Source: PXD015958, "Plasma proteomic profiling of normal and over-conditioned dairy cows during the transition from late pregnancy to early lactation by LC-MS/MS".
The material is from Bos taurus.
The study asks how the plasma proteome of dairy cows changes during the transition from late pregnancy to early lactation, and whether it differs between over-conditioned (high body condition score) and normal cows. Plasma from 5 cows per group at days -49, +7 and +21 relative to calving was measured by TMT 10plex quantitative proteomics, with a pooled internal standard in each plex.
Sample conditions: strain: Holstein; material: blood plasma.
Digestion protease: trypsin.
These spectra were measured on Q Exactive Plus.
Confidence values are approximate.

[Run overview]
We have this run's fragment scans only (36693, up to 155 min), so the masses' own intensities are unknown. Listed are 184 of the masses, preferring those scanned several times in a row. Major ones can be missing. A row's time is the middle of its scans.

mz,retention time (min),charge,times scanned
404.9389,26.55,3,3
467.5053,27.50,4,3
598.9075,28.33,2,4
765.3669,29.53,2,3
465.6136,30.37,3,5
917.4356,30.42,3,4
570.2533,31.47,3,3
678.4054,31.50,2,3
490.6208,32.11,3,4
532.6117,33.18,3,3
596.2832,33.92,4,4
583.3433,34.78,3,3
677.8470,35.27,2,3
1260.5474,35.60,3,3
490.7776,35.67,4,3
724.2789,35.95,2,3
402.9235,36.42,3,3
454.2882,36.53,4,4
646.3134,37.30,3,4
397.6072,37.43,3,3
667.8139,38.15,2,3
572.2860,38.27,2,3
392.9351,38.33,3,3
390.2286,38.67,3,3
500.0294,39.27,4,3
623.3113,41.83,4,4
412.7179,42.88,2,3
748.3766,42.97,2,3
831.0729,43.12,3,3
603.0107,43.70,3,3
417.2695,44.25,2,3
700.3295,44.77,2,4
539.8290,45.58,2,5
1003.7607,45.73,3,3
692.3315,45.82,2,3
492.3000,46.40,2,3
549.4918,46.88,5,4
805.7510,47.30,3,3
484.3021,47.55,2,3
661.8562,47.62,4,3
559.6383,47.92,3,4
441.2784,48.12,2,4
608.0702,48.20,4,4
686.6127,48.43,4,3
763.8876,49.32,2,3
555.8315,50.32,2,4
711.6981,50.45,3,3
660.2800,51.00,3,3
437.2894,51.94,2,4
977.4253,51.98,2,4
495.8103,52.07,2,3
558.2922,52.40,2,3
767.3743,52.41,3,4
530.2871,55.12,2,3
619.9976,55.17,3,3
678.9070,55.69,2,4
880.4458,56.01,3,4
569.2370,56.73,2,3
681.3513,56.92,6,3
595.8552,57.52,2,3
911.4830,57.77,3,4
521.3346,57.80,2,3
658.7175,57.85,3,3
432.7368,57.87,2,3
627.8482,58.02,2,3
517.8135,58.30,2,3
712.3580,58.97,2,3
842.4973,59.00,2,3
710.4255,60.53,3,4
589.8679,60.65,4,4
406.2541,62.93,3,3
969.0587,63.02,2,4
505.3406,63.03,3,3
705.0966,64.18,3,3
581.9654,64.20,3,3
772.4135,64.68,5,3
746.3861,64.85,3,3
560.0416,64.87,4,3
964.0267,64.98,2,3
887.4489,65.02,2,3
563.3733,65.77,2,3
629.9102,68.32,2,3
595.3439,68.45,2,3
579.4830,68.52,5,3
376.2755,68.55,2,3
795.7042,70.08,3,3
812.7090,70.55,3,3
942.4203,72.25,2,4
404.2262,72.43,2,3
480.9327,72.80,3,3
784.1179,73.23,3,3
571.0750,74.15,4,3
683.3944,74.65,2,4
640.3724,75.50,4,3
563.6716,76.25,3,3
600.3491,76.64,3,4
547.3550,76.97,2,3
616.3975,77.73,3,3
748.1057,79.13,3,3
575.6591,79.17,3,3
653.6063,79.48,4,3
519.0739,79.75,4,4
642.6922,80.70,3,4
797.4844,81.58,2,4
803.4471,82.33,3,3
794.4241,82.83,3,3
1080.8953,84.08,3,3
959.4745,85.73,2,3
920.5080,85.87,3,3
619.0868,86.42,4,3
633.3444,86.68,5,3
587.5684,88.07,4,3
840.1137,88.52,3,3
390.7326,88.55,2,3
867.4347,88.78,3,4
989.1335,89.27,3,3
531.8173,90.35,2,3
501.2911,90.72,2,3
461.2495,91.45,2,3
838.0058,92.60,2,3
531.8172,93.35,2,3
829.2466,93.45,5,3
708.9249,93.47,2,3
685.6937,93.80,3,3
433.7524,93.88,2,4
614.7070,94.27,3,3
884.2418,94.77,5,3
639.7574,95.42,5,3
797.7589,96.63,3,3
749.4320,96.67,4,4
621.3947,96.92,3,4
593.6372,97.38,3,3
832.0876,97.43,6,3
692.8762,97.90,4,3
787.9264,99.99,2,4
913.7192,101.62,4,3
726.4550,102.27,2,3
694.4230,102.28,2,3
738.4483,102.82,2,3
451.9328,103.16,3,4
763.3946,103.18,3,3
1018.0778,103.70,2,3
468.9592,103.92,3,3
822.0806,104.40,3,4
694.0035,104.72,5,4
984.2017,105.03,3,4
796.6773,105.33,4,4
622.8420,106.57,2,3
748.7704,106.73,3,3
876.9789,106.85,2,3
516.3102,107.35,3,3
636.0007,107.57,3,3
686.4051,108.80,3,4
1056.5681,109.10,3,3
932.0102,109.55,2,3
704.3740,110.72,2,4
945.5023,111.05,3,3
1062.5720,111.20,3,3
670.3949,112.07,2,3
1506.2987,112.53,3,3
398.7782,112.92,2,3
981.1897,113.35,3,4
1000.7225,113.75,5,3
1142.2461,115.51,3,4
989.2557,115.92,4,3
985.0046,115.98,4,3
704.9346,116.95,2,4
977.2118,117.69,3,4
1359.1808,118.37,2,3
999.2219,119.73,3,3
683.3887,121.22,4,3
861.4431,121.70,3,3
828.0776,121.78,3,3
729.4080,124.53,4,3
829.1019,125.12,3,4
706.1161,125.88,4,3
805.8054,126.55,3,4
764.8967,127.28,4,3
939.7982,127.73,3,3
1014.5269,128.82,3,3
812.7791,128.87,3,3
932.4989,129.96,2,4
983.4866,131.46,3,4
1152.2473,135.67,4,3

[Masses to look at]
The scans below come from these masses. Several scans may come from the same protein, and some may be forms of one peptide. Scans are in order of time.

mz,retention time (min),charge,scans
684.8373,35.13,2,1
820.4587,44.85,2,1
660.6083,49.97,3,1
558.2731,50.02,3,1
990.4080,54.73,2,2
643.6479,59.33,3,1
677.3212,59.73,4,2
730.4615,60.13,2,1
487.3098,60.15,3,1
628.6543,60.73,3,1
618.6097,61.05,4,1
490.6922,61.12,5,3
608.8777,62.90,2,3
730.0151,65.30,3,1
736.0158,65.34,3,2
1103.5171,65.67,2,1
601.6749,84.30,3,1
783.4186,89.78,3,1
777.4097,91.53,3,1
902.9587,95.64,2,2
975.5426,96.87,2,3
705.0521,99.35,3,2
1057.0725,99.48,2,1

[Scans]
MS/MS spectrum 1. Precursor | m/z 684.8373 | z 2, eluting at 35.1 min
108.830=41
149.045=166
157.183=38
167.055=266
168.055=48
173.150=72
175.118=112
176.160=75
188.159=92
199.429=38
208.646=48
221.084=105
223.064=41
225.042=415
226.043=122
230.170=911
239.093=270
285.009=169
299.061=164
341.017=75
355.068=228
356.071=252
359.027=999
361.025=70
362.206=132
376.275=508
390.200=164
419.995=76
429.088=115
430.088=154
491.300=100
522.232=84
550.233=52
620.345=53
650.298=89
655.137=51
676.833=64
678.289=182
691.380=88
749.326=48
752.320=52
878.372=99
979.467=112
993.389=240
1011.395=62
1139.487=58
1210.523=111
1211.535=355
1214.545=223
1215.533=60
Peptide call: [TMT6plex]-C[Carbamidomethyl]C[Carbamidomethyl]QAEDK[TMT6plex]
Estimated probability: 99%
Protein: Albumin (ALB, P02769)
Labelled peaks: 230.170 = tag ion, 376.275 = y1, 993.389 = b6, 678.289 = b3, 390.200 = b1, 362.206 = a1, 979.467 = y6, 491.300 = y2, 878.372 = b5, 650.298 = a3, 691.380 = y4, 522.232 = a2, 620.345 = y3, 550.233 = b2, 749.326 = b4

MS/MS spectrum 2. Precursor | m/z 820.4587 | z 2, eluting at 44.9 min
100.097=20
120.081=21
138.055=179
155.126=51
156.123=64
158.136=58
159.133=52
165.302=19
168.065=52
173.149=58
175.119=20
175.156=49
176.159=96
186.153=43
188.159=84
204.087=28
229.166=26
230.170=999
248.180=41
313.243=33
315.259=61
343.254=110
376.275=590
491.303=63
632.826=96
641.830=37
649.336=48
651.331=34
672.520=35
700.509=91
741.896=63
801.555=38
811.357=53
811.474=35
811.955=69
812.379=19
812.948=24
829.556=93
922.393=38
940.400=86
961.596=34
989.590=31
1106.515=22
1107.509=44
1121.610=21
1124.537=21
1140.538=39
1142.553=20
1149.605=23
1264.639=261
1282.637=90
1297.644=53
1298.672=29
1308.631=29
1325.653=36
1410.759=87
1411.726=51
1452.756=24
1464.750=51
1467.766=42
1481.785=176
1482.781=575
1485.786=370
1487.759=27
Peptide call: [TMT6plex]-LK[TMT6plex]EC[Carbamidomethyl]C[Carbamidomethyl]DK[TMT6plex]
Estimated probability: 99%
Protein: Albumin (ALB, P02769)
Labelled peaks: 230.170 = tag ion, 376.275 = y1, 1264.639 = b6, 343.254 = b1, 632.826 = b6²⁺, 829.556 = b3, 700.509 = b2, 940.400 = y5, 811.955 = parent-NH3²⁺, 491.303 = y2, 315.259 = a1, 1297.644 = y6, 811.357 = y4, 649.336 = y6²⁺, 801.555 = a3, 922.393 = y5-H2O, 672.520 = a2, 651.331 = y3, 989.590 = b4, 1149.605 = b5, 1121.610 = a5

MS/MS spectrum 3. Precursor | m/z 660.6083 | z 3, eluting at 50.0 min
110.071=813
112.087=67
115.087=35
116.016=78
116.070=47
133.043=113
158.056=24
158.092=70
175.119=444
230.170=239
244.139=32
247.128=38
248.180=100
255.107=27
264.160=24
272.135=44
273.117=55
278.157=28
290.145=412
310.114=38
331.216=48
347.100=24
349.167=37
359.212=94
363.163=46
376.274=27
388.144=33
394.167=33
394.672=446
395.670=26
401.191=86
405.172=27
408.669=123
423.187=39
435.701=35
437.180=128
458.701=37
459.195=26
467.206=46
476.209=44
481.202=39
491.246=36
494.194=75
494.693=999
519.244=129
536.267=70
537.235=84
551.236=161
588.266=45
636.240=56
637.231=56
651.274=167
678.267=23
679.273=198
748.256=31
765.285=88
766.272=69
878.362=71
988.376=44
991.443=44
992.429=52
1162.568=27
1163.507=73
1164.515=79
Peptide call: [TMT6plex]-EC[Carbamidomethyl]C[Carbamidomethyl]HGDLLEC[Carbamidomethyl]ADDR selected as M+1
Estimated probability: 80%
Protein: Albumin (ALB, P02769), if the peptide is right
Labelled peaks: 494.693 = b6²⁺, 110.071 = immonium H, 175.119 = y1, 290.145 = y2, 230.170 = tag ion, 679.273 = b3, 651.274 = a3, 551.236 = b7²⁺, 519.244 = b2, 437.180 = b5²⁺, 408.669 = b4²⁺, 133.043 = immonium C(cam), 359.212 = b1, 765.285 = y6, 1164.515 = y10 iso1, 1163.507 = y10, 878.362 = y7, 158.092 = y1-NH3, 112.087 = immonium R-NH3, 636.240 = y5, 273.117 = y2-NH3, 331.216 = a1, 476.209 = y4, 991.443 = y8, 272.135 = y2-H2O, 988.376 = b6, 310.114 = y5-NH3²⁺, 491.246 = a2, 388.144 = y3-NH3, 748.256 = y6-NH3, 405.172 = y3, 347.100 = internal C[Carbamidomethyl]AD

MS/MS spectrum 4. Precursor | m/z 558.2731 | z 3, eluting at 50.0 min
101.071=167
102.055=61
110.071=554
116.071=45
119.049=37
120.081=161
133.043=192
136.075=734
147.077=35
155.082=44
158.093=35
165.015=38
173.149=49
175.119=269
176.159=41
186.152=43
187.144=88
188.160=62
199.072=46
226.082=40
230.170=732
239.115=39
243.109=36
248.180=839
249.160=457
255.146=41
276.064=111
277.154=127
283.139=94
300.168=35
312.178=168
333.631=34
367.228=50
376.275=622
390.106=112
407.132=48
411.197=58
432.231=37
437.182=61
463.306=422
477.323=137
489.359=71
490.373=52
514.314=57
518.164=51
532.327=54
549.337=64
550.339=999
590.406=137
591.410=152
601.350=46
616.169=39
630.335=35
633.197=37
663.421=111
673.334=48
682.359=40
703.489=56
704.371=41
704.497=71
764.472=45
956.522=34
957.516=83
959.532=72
Peptide call: YIC[Carbamidomethyl]DNQDTISSK[TMT6plex]
Estimated probability: 99%
Protein: Albumin (ALB, P02769)
Labelled peaks: 550.339 = y3, 136.075 = immonium Y, 230.170 = tag ion, 376.275 = y1, 249.160 = a2, 463.306 = y2, 133.043 = immonium C(cam), 101.071 = immonium Q, 277.154 = b2, 390.106 = internal C[Carbamidomethyl]DN, 663.421 = y4, 437.182 = b3, 532.327 = y3-H2O, 518.164 = internal C[Carbamidomethyl]DNQ, 764.472 = y5

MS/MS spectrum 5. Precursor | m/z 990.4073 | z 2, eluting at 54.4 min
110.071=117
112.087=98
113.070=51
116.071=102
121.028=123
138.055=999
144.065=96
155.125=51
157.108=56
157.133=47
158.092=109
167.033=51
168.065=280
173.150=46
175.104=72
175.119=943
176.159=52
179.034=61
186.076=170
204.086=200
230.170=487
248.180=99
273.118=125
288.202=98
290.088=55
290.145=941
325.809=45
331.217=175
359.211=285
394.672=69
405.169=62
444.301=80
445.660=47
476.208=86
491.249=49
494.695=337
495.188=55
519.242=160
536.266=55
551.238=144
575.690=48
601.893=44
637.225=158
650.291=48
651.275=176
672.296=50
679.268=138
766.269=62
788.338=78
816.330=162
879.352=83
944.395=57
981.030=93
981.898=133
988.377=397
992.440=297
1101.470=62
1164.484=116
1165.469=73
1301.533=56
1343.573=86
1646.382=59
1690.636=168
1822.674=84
Peptide call: none found

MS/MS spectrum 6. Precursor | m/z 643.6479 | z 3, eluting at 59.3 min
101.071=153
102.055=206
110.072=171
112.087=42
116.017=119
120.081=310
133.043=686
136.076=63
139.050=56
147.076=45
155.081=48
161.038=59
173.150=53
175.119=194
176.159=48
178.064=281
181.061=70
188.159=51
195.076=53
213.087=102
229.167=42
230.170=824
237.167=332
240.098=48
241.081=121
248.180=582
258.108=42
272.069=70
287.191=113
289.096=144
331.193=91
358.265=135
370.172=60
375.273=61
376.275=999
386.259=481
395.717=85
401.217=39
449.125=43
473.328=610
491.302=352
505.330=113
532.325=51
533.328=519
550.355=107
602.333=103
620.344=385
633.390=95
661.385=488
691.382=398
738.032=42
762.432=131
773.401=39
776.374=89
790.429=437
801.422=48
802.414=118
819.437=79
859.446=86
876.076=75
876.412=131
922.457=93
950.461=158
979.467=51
Relative to scan 1, this peptide measures about 560.26 Da heavier. The peaks in common include scan 1's y1, y2, y3, y4 and y6. Moved by the same mass: scan 1's b1 to 950.461 (b6 here).
Peptide call: [TMT6plex]-GVFQEC[Carbamidomethyl]C[Carbamidomethyl]QAEDK[TMT6plex]
Estimated probability: 99%
Protein: Albumin (ALB, P02769)
Labelled peaks: 376.275 = y1, 230.170 = tag ion, 133.043 = immonium C(cam), 533.328 = b3, 661.385 = b4, 386.259 = b2, 790.429 = b5, 691.382 = y4, 620.344 = y3, 491.302 = y2, 120.081 = immonium F, 102.055 = immonium E, 950.461 = b6, 101.071 = immonium Q, 289.096 = internal C[Carbamidomethyl]Q, 358.265 = a2, 762.432 = a5, 802.414 = y5-NH3, 287.191 = b1, 505.330 = a3, 602.333 = y3-H2O, 633.390 = a4, 819.437 = y5, 979.467 = y6, 240.098 = internal QE-H2O, 801.422 = y5-H2O, 449.125 = internal C[Carbamidomethyl]C[Carbamidomethyl]Q, 258.108 = internal QE, 773.401 = b5-NH3, 401.217 = y5-H2O²⁺

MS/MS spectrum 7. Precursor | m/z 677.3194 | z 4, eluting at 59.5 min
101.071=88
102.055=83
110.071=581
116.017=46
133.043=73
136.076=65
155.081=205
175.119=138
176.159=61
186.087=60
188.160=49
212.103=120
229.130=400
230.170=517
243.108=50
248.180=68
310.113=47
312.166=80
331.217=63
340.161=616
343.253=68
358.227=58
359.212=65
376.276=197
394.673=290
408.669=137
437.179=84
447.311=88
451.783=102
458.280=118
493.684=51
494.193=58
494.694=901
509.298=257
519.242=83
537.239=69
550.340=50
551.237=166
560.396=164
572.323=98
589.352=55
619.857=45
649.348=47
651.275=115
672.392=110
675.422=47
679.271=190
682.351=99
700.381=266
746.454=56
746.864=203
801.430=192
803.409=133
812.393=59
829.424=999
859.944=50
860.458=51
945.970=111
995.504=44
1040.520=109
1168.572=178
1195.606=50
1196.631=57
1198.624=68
Peptide call: [TMT6plex]-EC[Carbamidomethyl]C[Carbamidomethyl]HGDLLEC[Carbamidomethyl]ADDRADLAK[TMT6plex]
Estimated probability: 99%
Protein: Albumin (ALB, P02769)
Labelled peaks: 494.694 = b6²⁺, 110.071 = immonium H, 230.170 = tag ion, 509.298 = y7²⁺, 746.864 = y11²⁺, 376.276 = y1, 679.271 = b3, 551.237 = b7²⁺, 560.396 = y3, 408.669 = b4²⁺, 803.409 = y12²⁺, 651.275 = a3, 945.970 = y15²⁺, 451.783 = y6²⁺, 682.351 = y10²⁺, 447.311 = y2, 437.179 = b5²⁺, 102.055 = immonium E, 519.242 = b2, 133.043 = immonium C(cam), 359.212 = b1, 331.217 = a1, 746.454 = y5, 859.944 = y13²⁺, 675.422 = y4, 310.113 = internal HGD

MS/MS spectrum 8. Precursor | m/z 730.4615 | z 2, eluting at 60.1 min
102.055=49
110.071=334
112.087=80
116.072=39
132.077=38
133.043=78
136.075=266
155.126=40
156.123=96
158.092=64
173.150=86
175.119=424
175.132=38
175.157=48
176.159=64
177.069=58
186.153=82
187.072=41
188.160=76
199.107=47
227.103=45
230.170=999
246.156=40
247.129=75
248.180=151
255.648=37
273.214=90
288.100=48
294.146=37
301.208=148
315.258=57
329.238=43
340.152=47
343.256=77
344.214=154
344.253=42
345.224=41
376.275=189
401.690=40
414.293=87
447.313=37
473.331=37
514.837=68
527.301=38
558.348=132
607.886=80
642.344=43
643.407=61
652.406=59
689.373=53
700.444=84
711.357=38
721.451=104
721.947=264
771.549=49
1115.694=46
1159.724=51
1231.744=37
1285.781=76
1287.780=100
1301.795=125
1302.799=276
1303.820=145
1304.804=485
Peptide call: [TMT6plex]-ALK[TMT6plex]AWSVAR
Estimated probability: 99%
Protein: Albumin (ALB, P02769)
Labelled peaks: 230.170 = tag ion, 175.119 = y1, 721.947 = parent-NH3²⁺, 301.208 = b1, 558.348 = b6²⁺, 721.451 = parent-H2O²⁺, 273.214 = a1, 414.293 = b2, 607.886 = b7²⁺, 112.087 = immonium R-NH3, 1285.781 = b8, 514.837 = b5²⁺, 158.092 = y1-NH3, 643.407 = b8²⁺, 689.373 = y6, 1159.724 = y8, 771.549 = b3, 1115.694 = b6, 345.224 = y3, 246.156 = y2

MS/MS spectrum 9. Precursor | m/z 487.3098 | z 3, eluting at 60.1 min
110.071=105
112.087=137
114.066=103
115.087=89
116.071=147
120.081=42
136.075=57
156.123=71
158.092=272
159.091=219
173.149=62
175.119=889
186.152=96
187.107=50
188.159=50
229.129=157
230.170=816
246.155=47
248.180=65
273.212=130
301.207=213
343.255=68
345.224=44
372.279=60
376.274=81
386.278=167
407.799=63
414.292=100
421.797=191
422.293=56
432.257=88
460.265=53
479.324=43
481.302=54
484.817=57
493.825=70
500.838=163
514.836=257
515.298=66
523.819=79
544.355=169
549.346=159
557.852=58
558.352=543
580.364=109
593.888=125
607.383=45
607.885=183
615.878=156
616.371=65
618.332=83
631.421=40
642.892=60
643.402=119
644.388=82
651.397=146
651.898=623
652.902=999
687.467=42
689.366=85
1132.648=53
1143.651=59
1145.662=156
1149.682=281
The same neutral mass as scan 8, at another charge and at about the same time. The peaks in common include that scan's b5²⁺, b6²⁺, b7²⁺, b8²⁺, y1, y2, y3 and y6.
Peptide call: [TMT6plex]-ALK[TMT6plex]AWSVAR
Estimated probability: 99%
Protein: Albumin (ALB, P02769)
Labelled peaks: 175.119 = y1, 230.170 = tag ion, 558.352 = b6²⁺, 158.092 = y1-NH3, 514.836 = b5²⁺, 159.091 = immonium W, 301.207 = b1, 421.797 = b4²⁺, 607.885 = b7²⁺, 386.278 = b3²⁺, 549.346 = b6-H2O²⁺, 229.129 = y2-NH3, 112.087 = immonium R-NH3, 273.212 = a1, 643.402 = b8²⁺, 580.364 = y8²⁺, 414.292 = b2, 432.257 = y4, 689.366 = y6, 618.332 = y5, 523.819 = y7²⁺, 481.302 = parent-H2O³⁺, 187.107 = internal SV, 246.155 = y2, 345.224 = y3

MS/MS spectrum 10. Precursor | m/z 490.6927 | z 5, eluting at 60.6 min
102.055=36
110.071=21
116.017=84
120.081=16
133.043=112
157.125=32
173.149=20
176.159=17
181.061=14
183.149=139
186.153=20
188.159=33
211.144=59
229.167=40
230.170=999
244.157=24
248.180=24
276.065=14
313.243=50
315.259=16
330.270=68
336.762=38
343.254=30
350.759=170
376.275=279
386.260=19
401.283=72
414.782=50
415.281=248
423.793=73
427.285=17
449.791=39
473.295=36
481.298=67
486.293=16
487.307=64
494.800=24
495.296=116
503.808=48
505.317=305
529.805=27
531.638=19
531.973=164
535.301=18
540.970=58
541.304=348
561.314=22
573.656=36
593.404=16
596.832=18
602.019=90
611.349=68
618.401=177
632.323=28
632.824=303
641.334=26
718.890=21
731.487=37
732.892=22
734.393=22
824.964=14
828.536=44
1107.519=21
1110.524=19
Against scan 2, the neutral mass is about 809.52 Da heavier. Recurring here: that scan's b1, b6²⁺ and y1.
Peptide call: [TMT6plex]-LK[TMT6plex]EC[Carbamidomethyl]C[Carbamidomethyl]DK[TMT6plex]PLLEK[TMT6plex]
Estimated probability: 99%
Protein: Albumin (ALB, P02769)
Labelled peaks: 230.170 = tag ion, 541.304 = b7³⁺, 505.317 = y2, 632.824 = b6²⁺, 376.275 = y1, 415.281 = b3²⁺, 618.401 = y3, 350.759 = b2²⁺, 183.149 = internal PL-CO, 495.296 = b4²⁺, 133.043 = immonium C(cam), 611.349 = b9³⁺, 487.307 = y2-H2O, 211.144 = internal PL, 540.970 = y9³⁺, 828.536 = y5, 731.487 = y4, 102.055 = immonium E, 573.656 = b8³⁺, 343.254 = b1, 244.157 = y2-H2O²⁺, 593.404 = y6²⁺, 315.259 = a1, 486.293 = b4-H2O²⁺, 276.065 = internal C[Carbamidomethyl]D

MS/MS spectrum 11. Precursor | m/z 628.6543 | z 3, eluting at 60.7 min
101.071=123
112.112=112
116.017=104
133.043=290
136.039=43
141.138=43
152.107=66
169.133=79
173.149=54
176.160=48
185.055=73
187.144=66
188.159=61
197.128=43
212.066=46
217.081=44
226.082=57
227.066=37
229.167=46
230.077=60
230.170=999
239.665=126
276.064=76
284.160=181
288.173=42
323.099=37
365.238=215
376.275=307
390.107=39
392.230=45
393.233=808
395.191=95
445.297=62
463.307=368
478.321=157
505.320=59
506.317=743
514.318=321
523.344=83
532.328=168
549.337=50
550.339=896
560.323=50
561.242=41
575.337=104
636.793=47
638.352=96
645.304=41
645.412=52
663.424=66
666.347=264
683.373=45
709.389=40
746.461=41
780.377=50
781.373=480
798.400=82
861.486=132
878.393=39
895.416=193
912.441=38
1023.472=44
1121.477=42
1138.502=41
Relative to scan 4, the neutral mass is about 211.14 Da heavier. Recurring here: scan 4's y1, y2, y3 and y4.
Peptide call: [TMT6plex]-YIC[Carbamidomethyl]DNQDT[Dehydrated]ISSK[TMT6plex]
Estimated probability: 75%
Alternative assignments: [TMT6plex]-YIC[Carbamidomethyl]DNQDTIS[Dehydrated]SK[TMT6plex] 15%
The site of the modification is ambiguous.
Protein: Albumin (ALB, P02769)
Labelled peaks (first sequence): 230.170 = tag ion, 550.339 = y3, 393.233 = b1, 506.317 = b2, 781.373 = b4, 463.307 = y2, 376.275 = y1, 133.043 = immonium C(cam), 666.347 = b3, 365.238 = a1, 895.416 = b5, 284.160 = internal T[Dehydrated]IS, 532.328 = y3-H2O, 478.321 = a2, 861.486 = y6, 101.071 = immonium Q, 638.352 = a3, 169.133 = internal T[Dehydrated]I-CO, 276.064 = internal C[Carbamidomethyl]D, 663.424 = y4, 445.297 = y2-H2O, 230.077 = internal DN, 645.412 = y4-H2O, 1023.472 = b6, 197.128 = internal T[Dehydrated]I, 1121.477 = b7-NH3, 1138.502 = b7, 746.461 = y5, 390.107 = internal C[Carbamidomethyl]DN, 878.393 = b5-NH3

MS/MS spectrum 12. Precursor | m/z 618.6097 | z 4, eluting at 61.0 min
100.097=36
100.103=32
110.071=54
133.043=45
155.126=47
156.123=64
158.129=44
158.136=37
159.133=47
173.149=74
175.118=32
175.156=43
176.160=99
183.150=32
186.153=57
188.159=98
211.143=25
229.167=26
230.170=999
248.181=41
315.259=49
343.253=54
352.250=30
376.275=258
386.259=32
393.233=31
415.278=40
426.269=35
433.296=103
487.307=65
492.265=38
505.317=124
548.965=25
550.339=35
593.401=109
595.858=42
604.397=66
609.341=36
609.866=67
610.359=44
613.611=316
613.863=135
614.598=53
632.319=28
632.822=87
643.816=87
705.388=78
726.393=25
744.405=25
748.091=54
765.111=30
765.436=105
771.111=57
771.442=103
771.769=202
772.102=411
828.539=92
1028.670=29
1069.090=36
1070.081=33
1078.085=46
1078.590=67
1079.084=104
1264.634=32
Relative to scan 10, the neutral mass is about 21.98 Da heavier. The peaks in common include that scan's b1, b3²⁺, y1, y2, y5 and y6²⁺. Shifted by that mass, divided by the ion's charge: scan 10's b6²⁺ to 643.816.
Peptide call: [TMT6plex]-LK[TMT6plex]EC[Carbamidomethyl]C[Carbamidomethyl]DK[TMT6plex]PLLEK[TMT6plex] with a sodium ion in place of a proton (+21.982 Da); the site is not settled
Estimated probability: 90%
Protein: Albumin (ALB, P02769)
Labelled peaks: 230.170 = tag ion, 376.275 = y1, 505.317 = y2, 593.401 = y6²⁺, 828.539 = y5, 643.816 = b6²⁺, 487.307 = y2-H2O, 343.253 = b1, 315.259 = a1, 133.043 = immonium C(cam), 415.278 = b3²⁺

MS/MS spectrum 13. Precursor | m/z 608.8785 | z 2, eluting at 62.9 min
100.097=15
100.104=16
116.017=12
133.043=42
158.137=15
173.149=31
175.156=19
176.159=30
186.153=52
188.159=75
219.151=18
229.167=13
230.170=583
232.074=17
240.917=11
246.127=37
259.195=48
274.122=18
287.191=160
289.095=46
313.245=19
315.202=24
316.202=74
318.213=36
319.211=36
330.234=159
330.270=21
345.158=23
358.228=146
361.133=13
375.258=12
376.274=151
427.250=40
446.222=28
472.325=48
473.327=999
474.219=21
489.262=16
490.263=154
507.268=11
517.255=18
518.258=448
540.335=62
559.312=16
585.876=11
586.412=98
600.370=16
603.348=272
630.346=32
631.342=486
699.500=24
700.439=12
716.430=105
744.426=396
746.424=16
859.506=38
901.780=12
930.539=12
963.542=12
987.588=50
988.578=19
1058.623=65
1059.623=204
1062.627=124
Peptide call: [TMT6plex]-GAC[Carbamidomethyl]LLPK[TMT6plex]
Estimated probability: 99%
Protein: Albumin (ALB, P02769)
Labelled peaks: 473.327 = y2, 230.170 = tag ion, 631.342 = b4, 518.258 = b3, 744.426 = b5, 603.348 = a4, 287.191 = b1, 330.234 = a2, 490.263 = a3, 376.274 = y1, 358.228 = b2, 716.430 = a5, 586.412 = y3, 259.195 = a1, 133.043 = immonium C(cam), 246.127 = internal C[Carbamidomethyl]L-CO, 699.500 = y4, 345.158 = internal AC[Carbamidomethyl]L, 274.122 = internal C[Carbamidomethyl]L, 232.074 = internal AC[Carbamidomethyl]

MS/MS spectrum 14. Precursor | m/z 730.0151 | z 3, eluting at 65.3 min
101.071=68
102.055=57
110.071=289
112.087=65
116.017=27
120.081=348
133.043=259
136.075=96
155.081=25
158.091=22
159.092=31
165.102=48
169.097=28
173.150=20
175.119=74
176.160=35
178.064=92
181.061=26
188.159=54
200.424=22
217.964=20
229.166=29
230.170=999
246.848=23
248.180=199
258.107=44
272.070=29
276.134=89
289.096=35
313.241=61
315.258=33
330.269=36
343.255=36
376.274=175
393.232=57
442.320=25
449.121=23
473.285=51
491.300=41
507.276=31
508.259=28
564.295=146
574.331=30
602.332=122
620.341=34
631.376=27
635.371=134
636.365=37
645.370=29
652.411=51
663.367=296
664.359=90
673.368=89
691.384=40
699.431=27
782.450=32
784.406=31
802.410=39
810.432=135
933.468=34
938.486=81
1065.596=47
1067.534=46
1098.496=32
Peptide call: no reliable match

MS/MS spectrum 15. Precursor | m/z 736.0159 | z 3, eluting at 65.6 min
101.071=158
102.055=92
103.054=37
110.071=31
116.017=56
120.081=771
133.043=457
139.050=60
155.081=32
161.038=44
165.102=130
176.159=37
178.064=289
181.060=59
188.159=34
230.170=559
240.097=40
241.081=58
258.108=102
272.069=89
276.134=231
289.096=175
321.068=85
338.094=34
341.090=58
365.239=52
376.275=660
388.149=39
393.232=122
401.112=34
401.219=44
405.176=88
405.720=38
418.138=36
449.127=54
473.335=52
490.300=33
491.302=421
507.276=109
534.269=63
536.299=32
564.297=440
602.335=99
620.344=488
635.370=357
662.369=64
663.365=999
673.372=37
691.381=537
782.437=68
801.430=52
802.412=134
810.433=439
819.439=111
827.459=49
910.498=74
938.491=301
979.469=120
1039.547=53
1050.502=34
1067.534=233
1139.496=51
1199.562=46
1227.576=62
Against scan 6, the neutral mass is about 277.10 Da heavier. Recurring here: that scan's y1, y2, y3, y4, y5 and y6. Moved by the same mass: that scan's b1 to 564.297 (b3 here), b2 to 663.365 (b4 here), b3 to 810.433 (b5 here), b4 to 938.491 (b6 here), b5 to 1067.534 (b7 here).
Peptide call: [TMT6plex]-YNGVFQEC[Carbamidomethyl]C[Carbamidomethyl]QAEDK[TMT6plex]
Estimated probability: 99%
Protein: Albumin (ALB, P02769)
Labelled peaks: 663.365 = b4, 120.081 = immonium F, 376.275 = y1, 230.170 = tag ion, 691.381 = y4, 620.344 = y3, 133.043 = immonium C(cam), 564.297 = b3, 810.433 = b5, 491.302 = y2, 635.370 = a4, 938.491 = b6, 1067.534 = b7, 276.134 = internal FQ, 289.096 = internal C[Carbamidomethyl]Q, 101.071 = immonium Q, 802.412 = y5-NH3, 393.232 = b1, 979.469 = y6, 819.439 = y5, 507.276 = b2, 258.108 = internal QE, 602.335 = y3-H2O, 102.055 = immonium E, 405.176 = internal FQE, 321.068 = internal C[Carbamidomethyl]C[Carbamidomethyl], 910.498 = a6, 782.437 = a5, 449.127 = internal C[Carbamidomethyl]C[Carbamidomethyl]Q, 801.430 = y5-H2O, 365.239 = a1, 1139.496 = y7, 401.219 = y5-H2O²⁺, 240.097 = internal QE-H2O, 673.372 = y4-H2O, 418.138 = internal QEC[Carbamidomethyl], 1050.502 = b7-NH3, 536.299 = a3

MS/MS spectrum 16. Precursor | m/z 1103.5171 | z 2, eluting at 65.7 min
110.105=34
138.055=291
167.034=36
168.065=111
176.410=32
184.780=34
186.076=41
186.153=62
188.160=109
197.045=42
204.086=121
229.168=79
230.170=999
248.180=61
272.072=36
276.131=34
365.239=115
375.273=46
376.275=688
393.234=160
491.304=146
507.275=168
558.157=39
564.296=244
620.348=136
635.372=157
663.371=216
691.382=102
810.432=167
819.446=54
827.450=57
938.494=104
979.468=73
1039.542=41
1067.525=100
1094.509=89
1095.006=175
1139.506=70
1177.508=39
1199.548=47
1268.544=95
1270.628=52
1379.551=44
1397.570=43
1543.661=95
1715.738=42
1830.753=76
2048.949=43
The same neutral mass as scan 15, in a different charge state and at about the same time. Shared peaks include scan 15's b7, y1, y2, y3, y4, y5, y6 and y7.
Peptide call: [TMT6plex]-YNGVFQEC[Carbamidomethyl]C[Carbamidomethyl]QAEDK[TMT6plex]
Estimated probability: 99%
Protein: Albumin (ALB, P02769)
Labelled peaks: 230.170 = tag ion, 376.275 = y1, 564.296 = b3, 663.371 = b4, 1095.006 = parent-NH3²⁺, 507.275 = b2, 810.432 = b5, 393.234 = b1, 635.372 = a4, 491.304 = y2, 620.348 = y3, 365.239 = a1, 938.494 = b6, 691.382 = y4, 1067.525 = b7, 1268.544 = y8, 1543.661 = y10, 1094.509 = parent-H2O²⁺, 1830.753 = b13, 979.468 = y6, 1139.506 = y7, 819.446 = y5, 1379.551 = y9-NH3, 1715.738 = b12, 1039.542 = a7

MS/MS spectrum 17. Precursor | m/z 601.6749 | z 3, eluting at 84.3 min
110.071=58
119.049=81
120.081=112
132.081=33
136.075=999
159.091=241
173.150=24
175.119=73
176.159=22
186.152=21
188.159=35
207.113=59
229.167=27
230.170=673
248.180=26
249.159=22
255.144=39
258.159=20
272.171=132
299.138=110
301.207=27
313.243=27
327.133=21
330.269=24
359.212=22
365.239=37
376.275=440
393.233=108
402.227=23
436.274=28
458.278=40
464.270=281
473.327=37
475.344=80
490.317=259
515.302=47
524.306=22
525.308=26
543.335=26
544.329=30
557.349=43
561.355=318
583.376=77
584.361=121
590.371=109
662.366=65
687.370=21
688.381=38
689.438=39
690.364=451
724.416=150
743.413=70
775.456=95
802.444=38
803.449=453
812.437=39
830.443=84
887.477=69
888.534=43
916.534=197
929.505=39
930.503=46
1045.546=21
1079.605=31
Peptide call: [TMT6plex]-YAPELLYYANK[TMT6plex]
Estimated probability: 99%
Protein: Albumin (ALB, P02769)
Labelled peaks: 136.075 = immonium Y, 230.170 = tag ion, 803.449 = b5, 690.364 = b4, 376.275 = y1, 561.355 = y3, 464.270 = b2, 490.317 = y2, 916.534 = b6, 724.416 = y4, 299.138 = internal YY-CO, 393.233 = b1, 775.456 = a5, 887.477 = y5, 662.366 = a4, 888.534 = a6, 365.239 = a1, 1079.605 = b7, 544.329 = y3-NH3, 436.274 = a2, 327.133 = internal YY

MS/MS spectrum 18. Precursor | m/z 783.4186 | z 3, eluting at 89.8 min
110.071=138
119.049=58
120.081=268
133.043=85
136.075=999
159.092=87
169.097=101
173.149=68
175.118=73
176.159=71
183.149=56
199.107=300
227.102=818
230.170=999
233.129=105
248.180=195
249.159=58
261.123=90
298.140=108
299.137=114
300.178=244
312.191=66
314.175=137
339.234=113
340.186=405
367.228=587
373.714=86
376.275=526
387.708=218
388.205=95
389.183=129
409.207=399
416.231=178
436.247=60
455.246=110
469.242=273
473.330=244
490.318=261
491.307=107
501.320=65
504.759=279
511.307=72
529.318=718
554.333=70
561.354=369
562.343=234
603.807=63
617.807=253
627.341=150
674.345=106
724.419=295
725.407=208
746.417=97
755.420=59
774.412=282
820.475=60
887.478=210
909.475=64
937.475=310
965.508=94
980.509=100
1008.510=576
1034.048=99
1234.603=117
Peptide call: [TMT6plex]-HPYFYAPELLYYANK[TMT6plex] selected as M+1
Estimated probability: 80%
Protein: Albumin (ALB, P02769), if the peptide is right
Labelled peaks: 136.075 = immonium Y, 230.170 = tag ion, 227.102 = internal PE, 367.228 = b1, 1008.510 = b6, 376.275 = y1, 340.186 = internal PEL, 561.354 = y3, 937.475 = b5, 199.107 = internal PE-CO, 724.419 = y4, 774.412 = b4, 504.759 = b6²⁺, 469.242 = b5²⁺, 120.081 = immonium F, 490.318 = y2, 617.807 = b8²⁺, 387.708 = b4²⁺, 887.478 = y5, 627.341 = b3, 110.071 = immonium H, 314.175 = b3²⁺, 1234.603 = b8, 339.234 = a1, 298.140 = internal APE, 674.345 = b9²⁺, 233.129 = internal PY-CO, 169.097 = internal AP, 746.417 = a4, 261.123 = internal PY, 909.475 = a5

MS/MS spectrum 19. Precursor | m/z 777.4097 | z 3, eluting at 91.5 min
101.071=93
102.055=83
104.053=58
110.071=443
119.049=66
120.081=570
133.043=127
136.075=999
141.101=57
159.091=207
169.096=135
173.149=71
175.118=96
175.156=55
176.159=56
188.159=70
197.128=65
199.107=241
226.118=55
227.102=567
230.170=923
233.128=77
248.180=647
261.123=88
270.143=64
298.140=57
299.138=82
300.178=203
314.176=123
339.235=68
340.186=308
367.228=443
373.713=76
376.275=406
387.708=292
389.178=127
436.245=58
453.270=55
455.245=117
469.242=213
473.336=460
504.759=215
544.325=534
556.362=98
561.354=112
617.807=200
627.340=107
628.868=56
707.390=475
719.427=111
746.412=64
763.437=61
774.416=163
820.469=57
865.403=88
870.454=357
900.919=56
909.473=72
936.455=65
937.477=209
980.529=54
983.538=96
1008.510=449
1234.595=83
Peptide call: [TMT6plex]-HPYFYAPELLYYAN[Ammonia-loss]K[TMT6plex]
Estimated probability: 70%
Protein: Albumin (ALB, P02769), if the peptide is right
Labelled peaks: 136.075 = immonium Y, 230.170 = tag ion, 120.081 = immonium F, 227.102 = internal PE, 544.325 = y3, 707.390 = y4, 1008.510 = b6, 110.071 = immonium H, 367.228 = b1, 376.275 = y1, 870.454 = y5, 340.186 = internal PEL, 387.708 = b4²⁺, 199.107 = internal PE-CO, 504.759 = b6²⁺, 469.242 = b5²⁺, 937.477 = b5, 617.807 = b8²⁺, 774.416 = b4, 169.096 = internal AP, 314.176 = b3²⁺, 627.340 = b3, 983.538 = y6, 261.123 = internal PY, 102.055 = immonium E, 1234.595 = b8, 233.128 = internal PY-CO, 339.235 = a1, 746.412 = a4, 141.101 = internal AP-CO, 298.140 = internal APE, 453.270 = internal PELL

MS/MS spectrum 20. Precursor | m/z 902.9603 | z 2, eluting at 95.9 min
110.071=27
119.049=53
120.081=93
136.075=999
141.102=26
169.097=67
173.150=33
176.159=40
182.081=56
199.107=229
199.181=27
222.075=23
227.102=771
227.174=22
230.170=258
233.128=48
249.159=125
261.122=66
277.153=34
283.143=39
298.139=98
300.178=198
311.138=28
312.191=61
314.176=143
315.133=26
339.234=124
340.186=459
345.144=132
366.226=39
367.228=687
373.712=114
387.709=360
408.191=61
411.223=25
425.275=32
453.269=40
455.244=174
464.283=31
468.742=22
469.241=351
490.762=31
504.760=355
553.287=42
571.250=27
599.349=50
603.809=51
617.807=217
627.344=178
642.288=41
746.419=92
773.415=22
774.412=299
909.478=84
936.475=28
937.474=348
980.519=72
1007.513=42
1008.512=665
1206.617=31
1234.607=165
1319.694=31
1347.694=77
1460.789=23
Peptide call: [TMT6plex]-HPYFYAPELLYY
Estimated probability: 99%
Protein: Albumin (ALB, P02769)
Labelled peaks: 136.075 = immonium Y, 227.102 = internal PE, 367.228 = b1, 1008.512 = b6, 340.186 = internal PEL, 504.760 = b6²⁺, 937.474 = b5, 774.412 = b4, 230.170 = tag ion, 199.107 = internal PE-CO, 617.807 = b8²⁺, 627.344 = b3, 1234.607 = b8, 345.144 = y2, 249.159 = internal LY-CO, 339.234 = a1, 298.139 = internal APE, 120.081 = immonium F, 746.419 = a4, 909.478 = a5, 1347.694 = b9, 980.519 = a6, 169.097 = internal AP, 261.122 = internal PY, 408.191 = internal PYF, 182.081 = y1, 599.349 = a3, 233.128 = internal PY-CO, 553.287 = b7²⁺, 642.288 = internal PYFYA, 453.269 = internal PELL, 283.143 = internal YF-CO, 277.153 = internal LY, 1206.617 = a8, 464.283 = b2, 1319.694 = a9, 311.138 = internal YF, 199.181 = internal LL-CO, 571.250 = internal PYFY, 110.071 = immonium H, 141.102 = internal AP-CO, 411.223 = internal APEL, 227.174 = internal LL

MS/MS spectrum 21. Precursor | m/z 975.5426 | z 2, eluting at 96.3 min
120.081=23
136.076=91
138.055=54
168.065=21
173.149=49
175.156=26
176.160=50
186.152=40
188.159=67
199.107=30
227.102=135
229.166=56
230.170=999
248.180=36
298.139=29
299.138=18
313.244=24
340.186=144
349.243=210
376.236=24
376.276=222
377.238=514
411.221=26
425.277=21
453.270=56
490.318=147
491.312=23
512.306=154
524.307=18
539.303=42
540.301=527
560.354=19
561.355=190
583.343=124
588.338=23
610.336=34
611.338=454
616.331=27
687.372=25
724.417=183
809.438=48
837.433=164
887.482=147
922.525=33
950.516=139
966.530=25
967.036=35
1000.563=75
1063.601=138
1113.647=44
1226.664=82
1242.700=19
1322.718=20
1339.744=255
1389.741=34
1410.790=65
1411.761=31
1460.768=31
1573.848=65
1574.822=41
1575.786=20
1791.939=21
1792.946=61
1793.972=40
Against scan 17, the neutral mass is about 147.07 Da heavier. Shared peaks include that scan's y1, y2, y3, y4 and y5. Moved by the same mass: that scan's b1 to 540.301 (b2 here), b2 to 611.338 (b3 here), b4 to 837.433 (b5 here), b5 to 950.516 (b6 here), b6 to 1063.601 (b7 here).
Peptide call: [TMT6plex]-FYAPELLYYANK[TMT6plex]
Estimated probability: 99%
Protein: Albumin (ALB, P02769)
Labelled peaks: 230.170 = tag ion, 540.301 = b2, 377.238 = b1, 611.338 = b3, 1339.744 = y9, 376.276 = y1, 349.243 = a1, 561.355 = y3, 724.417 = y4, 837.433 = b5, 512.306 = a2, 490.318 = y2, 887.482 = y5, 340.186 = internal PEL, 950.516 = b6, 1063.601 = b7, 227.102 = internal PE, 583.343 = a3, 136.076 = immonium Y, 1226.664 = b8, 1000.563 = y6, 1410.790 = y10, 1573.848 = y11, 453.270 = internal PELL, 809.438 = a5, 1113.647 = y7, 967.036 = parent-NH3²⁺, 922.525 = a6, 1460.768 = b10, 199.107 = internal PE-CO, 298.139 = internal APE, 616.331 = internal PELLY, 411.221 = internal APEL, 966.530 = parent-H2O²⁺, 120.081 = immonium F, 1322.718 = y9-NH3, 1242.700 = y8

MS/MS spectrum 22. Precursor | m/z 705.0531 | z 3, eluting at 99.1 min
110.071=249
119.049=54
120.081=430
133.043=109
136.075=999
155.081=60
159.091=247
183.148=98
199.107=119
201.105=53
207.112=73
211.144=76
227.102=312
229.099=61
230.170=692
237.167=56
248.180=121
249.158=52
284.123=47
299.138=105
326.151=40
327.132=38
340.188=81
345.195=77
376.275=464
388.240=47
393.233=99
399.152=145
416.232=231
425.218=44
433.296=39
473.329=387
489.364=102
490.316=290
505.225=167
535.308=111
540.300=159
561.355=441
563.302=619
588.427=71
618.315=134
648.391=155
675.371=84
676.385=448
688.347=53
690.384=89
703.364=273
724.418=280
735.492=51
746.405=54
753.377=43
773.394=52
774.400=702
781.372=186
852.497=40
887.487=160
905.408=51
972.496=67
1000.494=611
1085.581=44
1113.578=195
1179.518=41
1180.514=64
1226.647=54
Against scan 21, the neutral mass is about 163.07 Da heavier. Shared peaks include that scan's y1, y2, y3, y4 and y5. Moved by the same mass: scan 21's b1 to 540.300 (b2 here), b2 to 703.364 (b3 here), b3 to 774.400 (b4 here), b5 to 1000.494 (b6 here), b6 to 1113.578 (b7 here).
Peptide call: [TMT6plex]-YFYAPELLYYANK[TMT6plex]
Estimated probability: 99%
Protein: Albumin (ALB, P02769)
Labelled peaks: 136.075 = immonium Y, 774.400 = b4, 230.170 = tag ion, 1000.494 = b6, 376.275 = y1, 561.355 = y3, 120.081 = immonium F, 227.102 = internal PE, 490.316 = y2, 724.418 = y4, 703.364 = b3, 1113.578 = b7, 887.487 = y5, 540.300 = b2, 199.107 = internal PE-CO, 299.138 = internal YY-CO, 393.233 = b1, 675.371 = a3, 340.188 = internal PEL, 972.496 = a6, 746.405 = a4, 1085.581 = a7, 327.132 = internal YY

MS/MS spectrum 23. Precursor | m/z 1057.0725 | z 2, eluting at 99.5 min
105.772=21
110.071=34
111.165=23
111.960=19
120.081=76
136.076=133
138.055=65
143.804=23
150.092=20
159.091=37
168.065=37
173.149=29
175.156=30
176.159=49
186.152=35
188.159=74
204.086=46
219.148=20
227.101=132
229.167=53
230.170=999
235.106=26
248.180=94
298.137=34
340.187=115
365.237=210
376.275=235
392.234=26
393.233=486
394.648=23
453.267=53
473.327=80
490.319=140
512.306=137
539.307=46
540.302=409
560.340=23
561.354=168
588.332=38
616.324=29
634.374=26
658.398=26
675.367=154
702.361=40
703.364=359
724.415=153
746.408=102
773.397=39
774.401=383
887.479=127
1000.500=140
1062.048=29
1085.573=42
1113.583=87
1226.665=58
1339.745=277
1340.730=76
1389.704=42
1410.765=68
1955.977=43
Same neutral mass as scan 22, at another charge and at about the same time. Recurring here: scan 22's b4, b6, b7, y1, y2, y3, y4 and y5.
Peptide call: [TMT6plex]-YFYAPELLYYANK[TMT6plex]
Estimated probability: 99%
Protein: Albumin (ALB, P02769)
Labelled peaks: 230.170 = tag ion, 393.233 = b1, 540.302 = b2, 774.401 = b4, 703.364 = b3, 1339.745 = y9, 376.275 = y1, 365.237 = a1, 561.354 = y3, 675.367 = a3, 724.415 = y4, 1000.500 = b6, 490.319 = y2, 512.306 = a2, 136.076 = immonium Y, 227.101 = internal PE, 887.479 = y5, 340.187 = internal PEL, 746.408 = a4, 1113.583 = b7, 120.081 = immonium F, 1410.765 = y10, 1226.665 = b8, 453.267 = internal PELL, 298.137 = internal APE, 235.106 = internal YA

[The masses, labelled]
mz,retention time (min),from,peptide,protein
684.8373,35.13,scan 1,[TMT6plex]-C[Carbamidomethyl]C[Carbamidomethyl]QAEDK[TMT6plex],ALB
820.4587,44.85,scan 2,[TMT6plex]-LK[TMT6plex]EC[Carbamidomethyl]C[Carbamidomethyl]DK[TMT6plex],ALB
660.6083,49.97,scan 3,[TMT6plex]-EC[Carbamidomethyl]C[Carbamidomethyl]HGDLLEC[Carbamidomethyl]ADDR selected as M+1 (uncertain),"ALB, if the peptide is right"
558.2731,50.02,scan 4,YIC[Carbamidomethyl]DNQDTISSK[TMT6plex],ALB
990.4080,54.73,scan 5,unlabelled,-
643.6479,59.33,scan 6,[TMT6plex]-GVFQEC[Carbamidomethyl]C[Carbamidomethyl]QAEDK[TMT6plex],ALB
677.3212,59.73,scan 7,[TMT6plex]-EC[Carbamidomethyl]C[Carbamidomethyl]HGDLLEC[Carbamidomethyl]ADDRADLAK[TMT6plex],ALB
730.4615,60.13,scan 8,[TMT6plex]-ALK[TMT6plex]AWSVAR,ALB
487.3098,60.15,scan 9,[TMT6plex]-ALK[TMT6plex]AWSVAR,ALB
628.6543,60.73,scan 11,[TMT6plex]-YIC[Carbamidomethyl]DNQDT[Dehydrated]ISSK[TMT6plex] (site uncertain),ALB
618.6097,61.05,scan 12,"[TMT6plex]-LK[TMT6plex]EC[Carbamidomethyl]C[Carbamidomethyl]DK[TMT6plex]PLLEK[TMT6plex] plus a sodium ion in place of a proton (+21.982 Da), site not determined",ALB
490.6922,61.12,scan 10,[TMT6plex]-LK[TMT6plex]EC[Carbamidomethyl]C[Carbamidomethyl]DK[TMT6plex]PLLEK[TMT6plex],ALB
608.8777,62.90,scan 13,[TMT6plex]-GAC[Carbamidomethyl]LLPK[TMT6plex],ALB
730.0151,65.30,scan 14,unlabelled,-
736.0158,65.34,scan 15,[TMT6plex]-YNGVFQEC[Carbamidomethyl]C[Carbamidomethyl]QAEDK[TMT6plex],ALB
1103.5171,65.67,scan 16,[TMT6plex]-YNGVFQEC[Carbamidomethyl]C[Carbamidomethyl]QAEDK[TMT6plex],ALB
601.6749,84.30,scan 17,[TMT6plex]-YAPELLYYANK[TMT6plex],ALB
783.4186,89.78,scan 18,[TMT6plex]-HPYFYAPELLYYANK[TMT6plex] selected as M+1 (uncertain),"ALB, if the peptide is right"
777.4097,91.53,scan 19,[TMT6plex]-HPYFYAPELLYYAN[Ammonia-loss]K[TMT6plex] (uncertain),"ALB, if the peptide is right"
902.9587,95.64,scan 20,[TMT6plex]-HPYFYAPELLYY,ALB
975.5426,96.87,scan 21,[TMT6plex]-FYAPELLYYANK[TMT6plex],ALB
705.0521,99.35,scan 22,[TMT6plex]-YFYAPELLYYANK[TMT6plex],ALB
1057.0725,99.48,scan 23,[TMT6plex]-YFYAPELLYYANK[TMT6plex],ALB

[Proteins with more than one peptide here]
- Scans 1, 2, 4, 6, 7, 8, 9, 10, 11, 12, 13, 15, 16, 17, 20, 21, 22 and 23: 13 peptides of Albumin (ALB, P02769). These scans cover residues 169-204, 233-241 and 267-309 of its 607 residues. Scans 3, 18 and 19 may belong here too.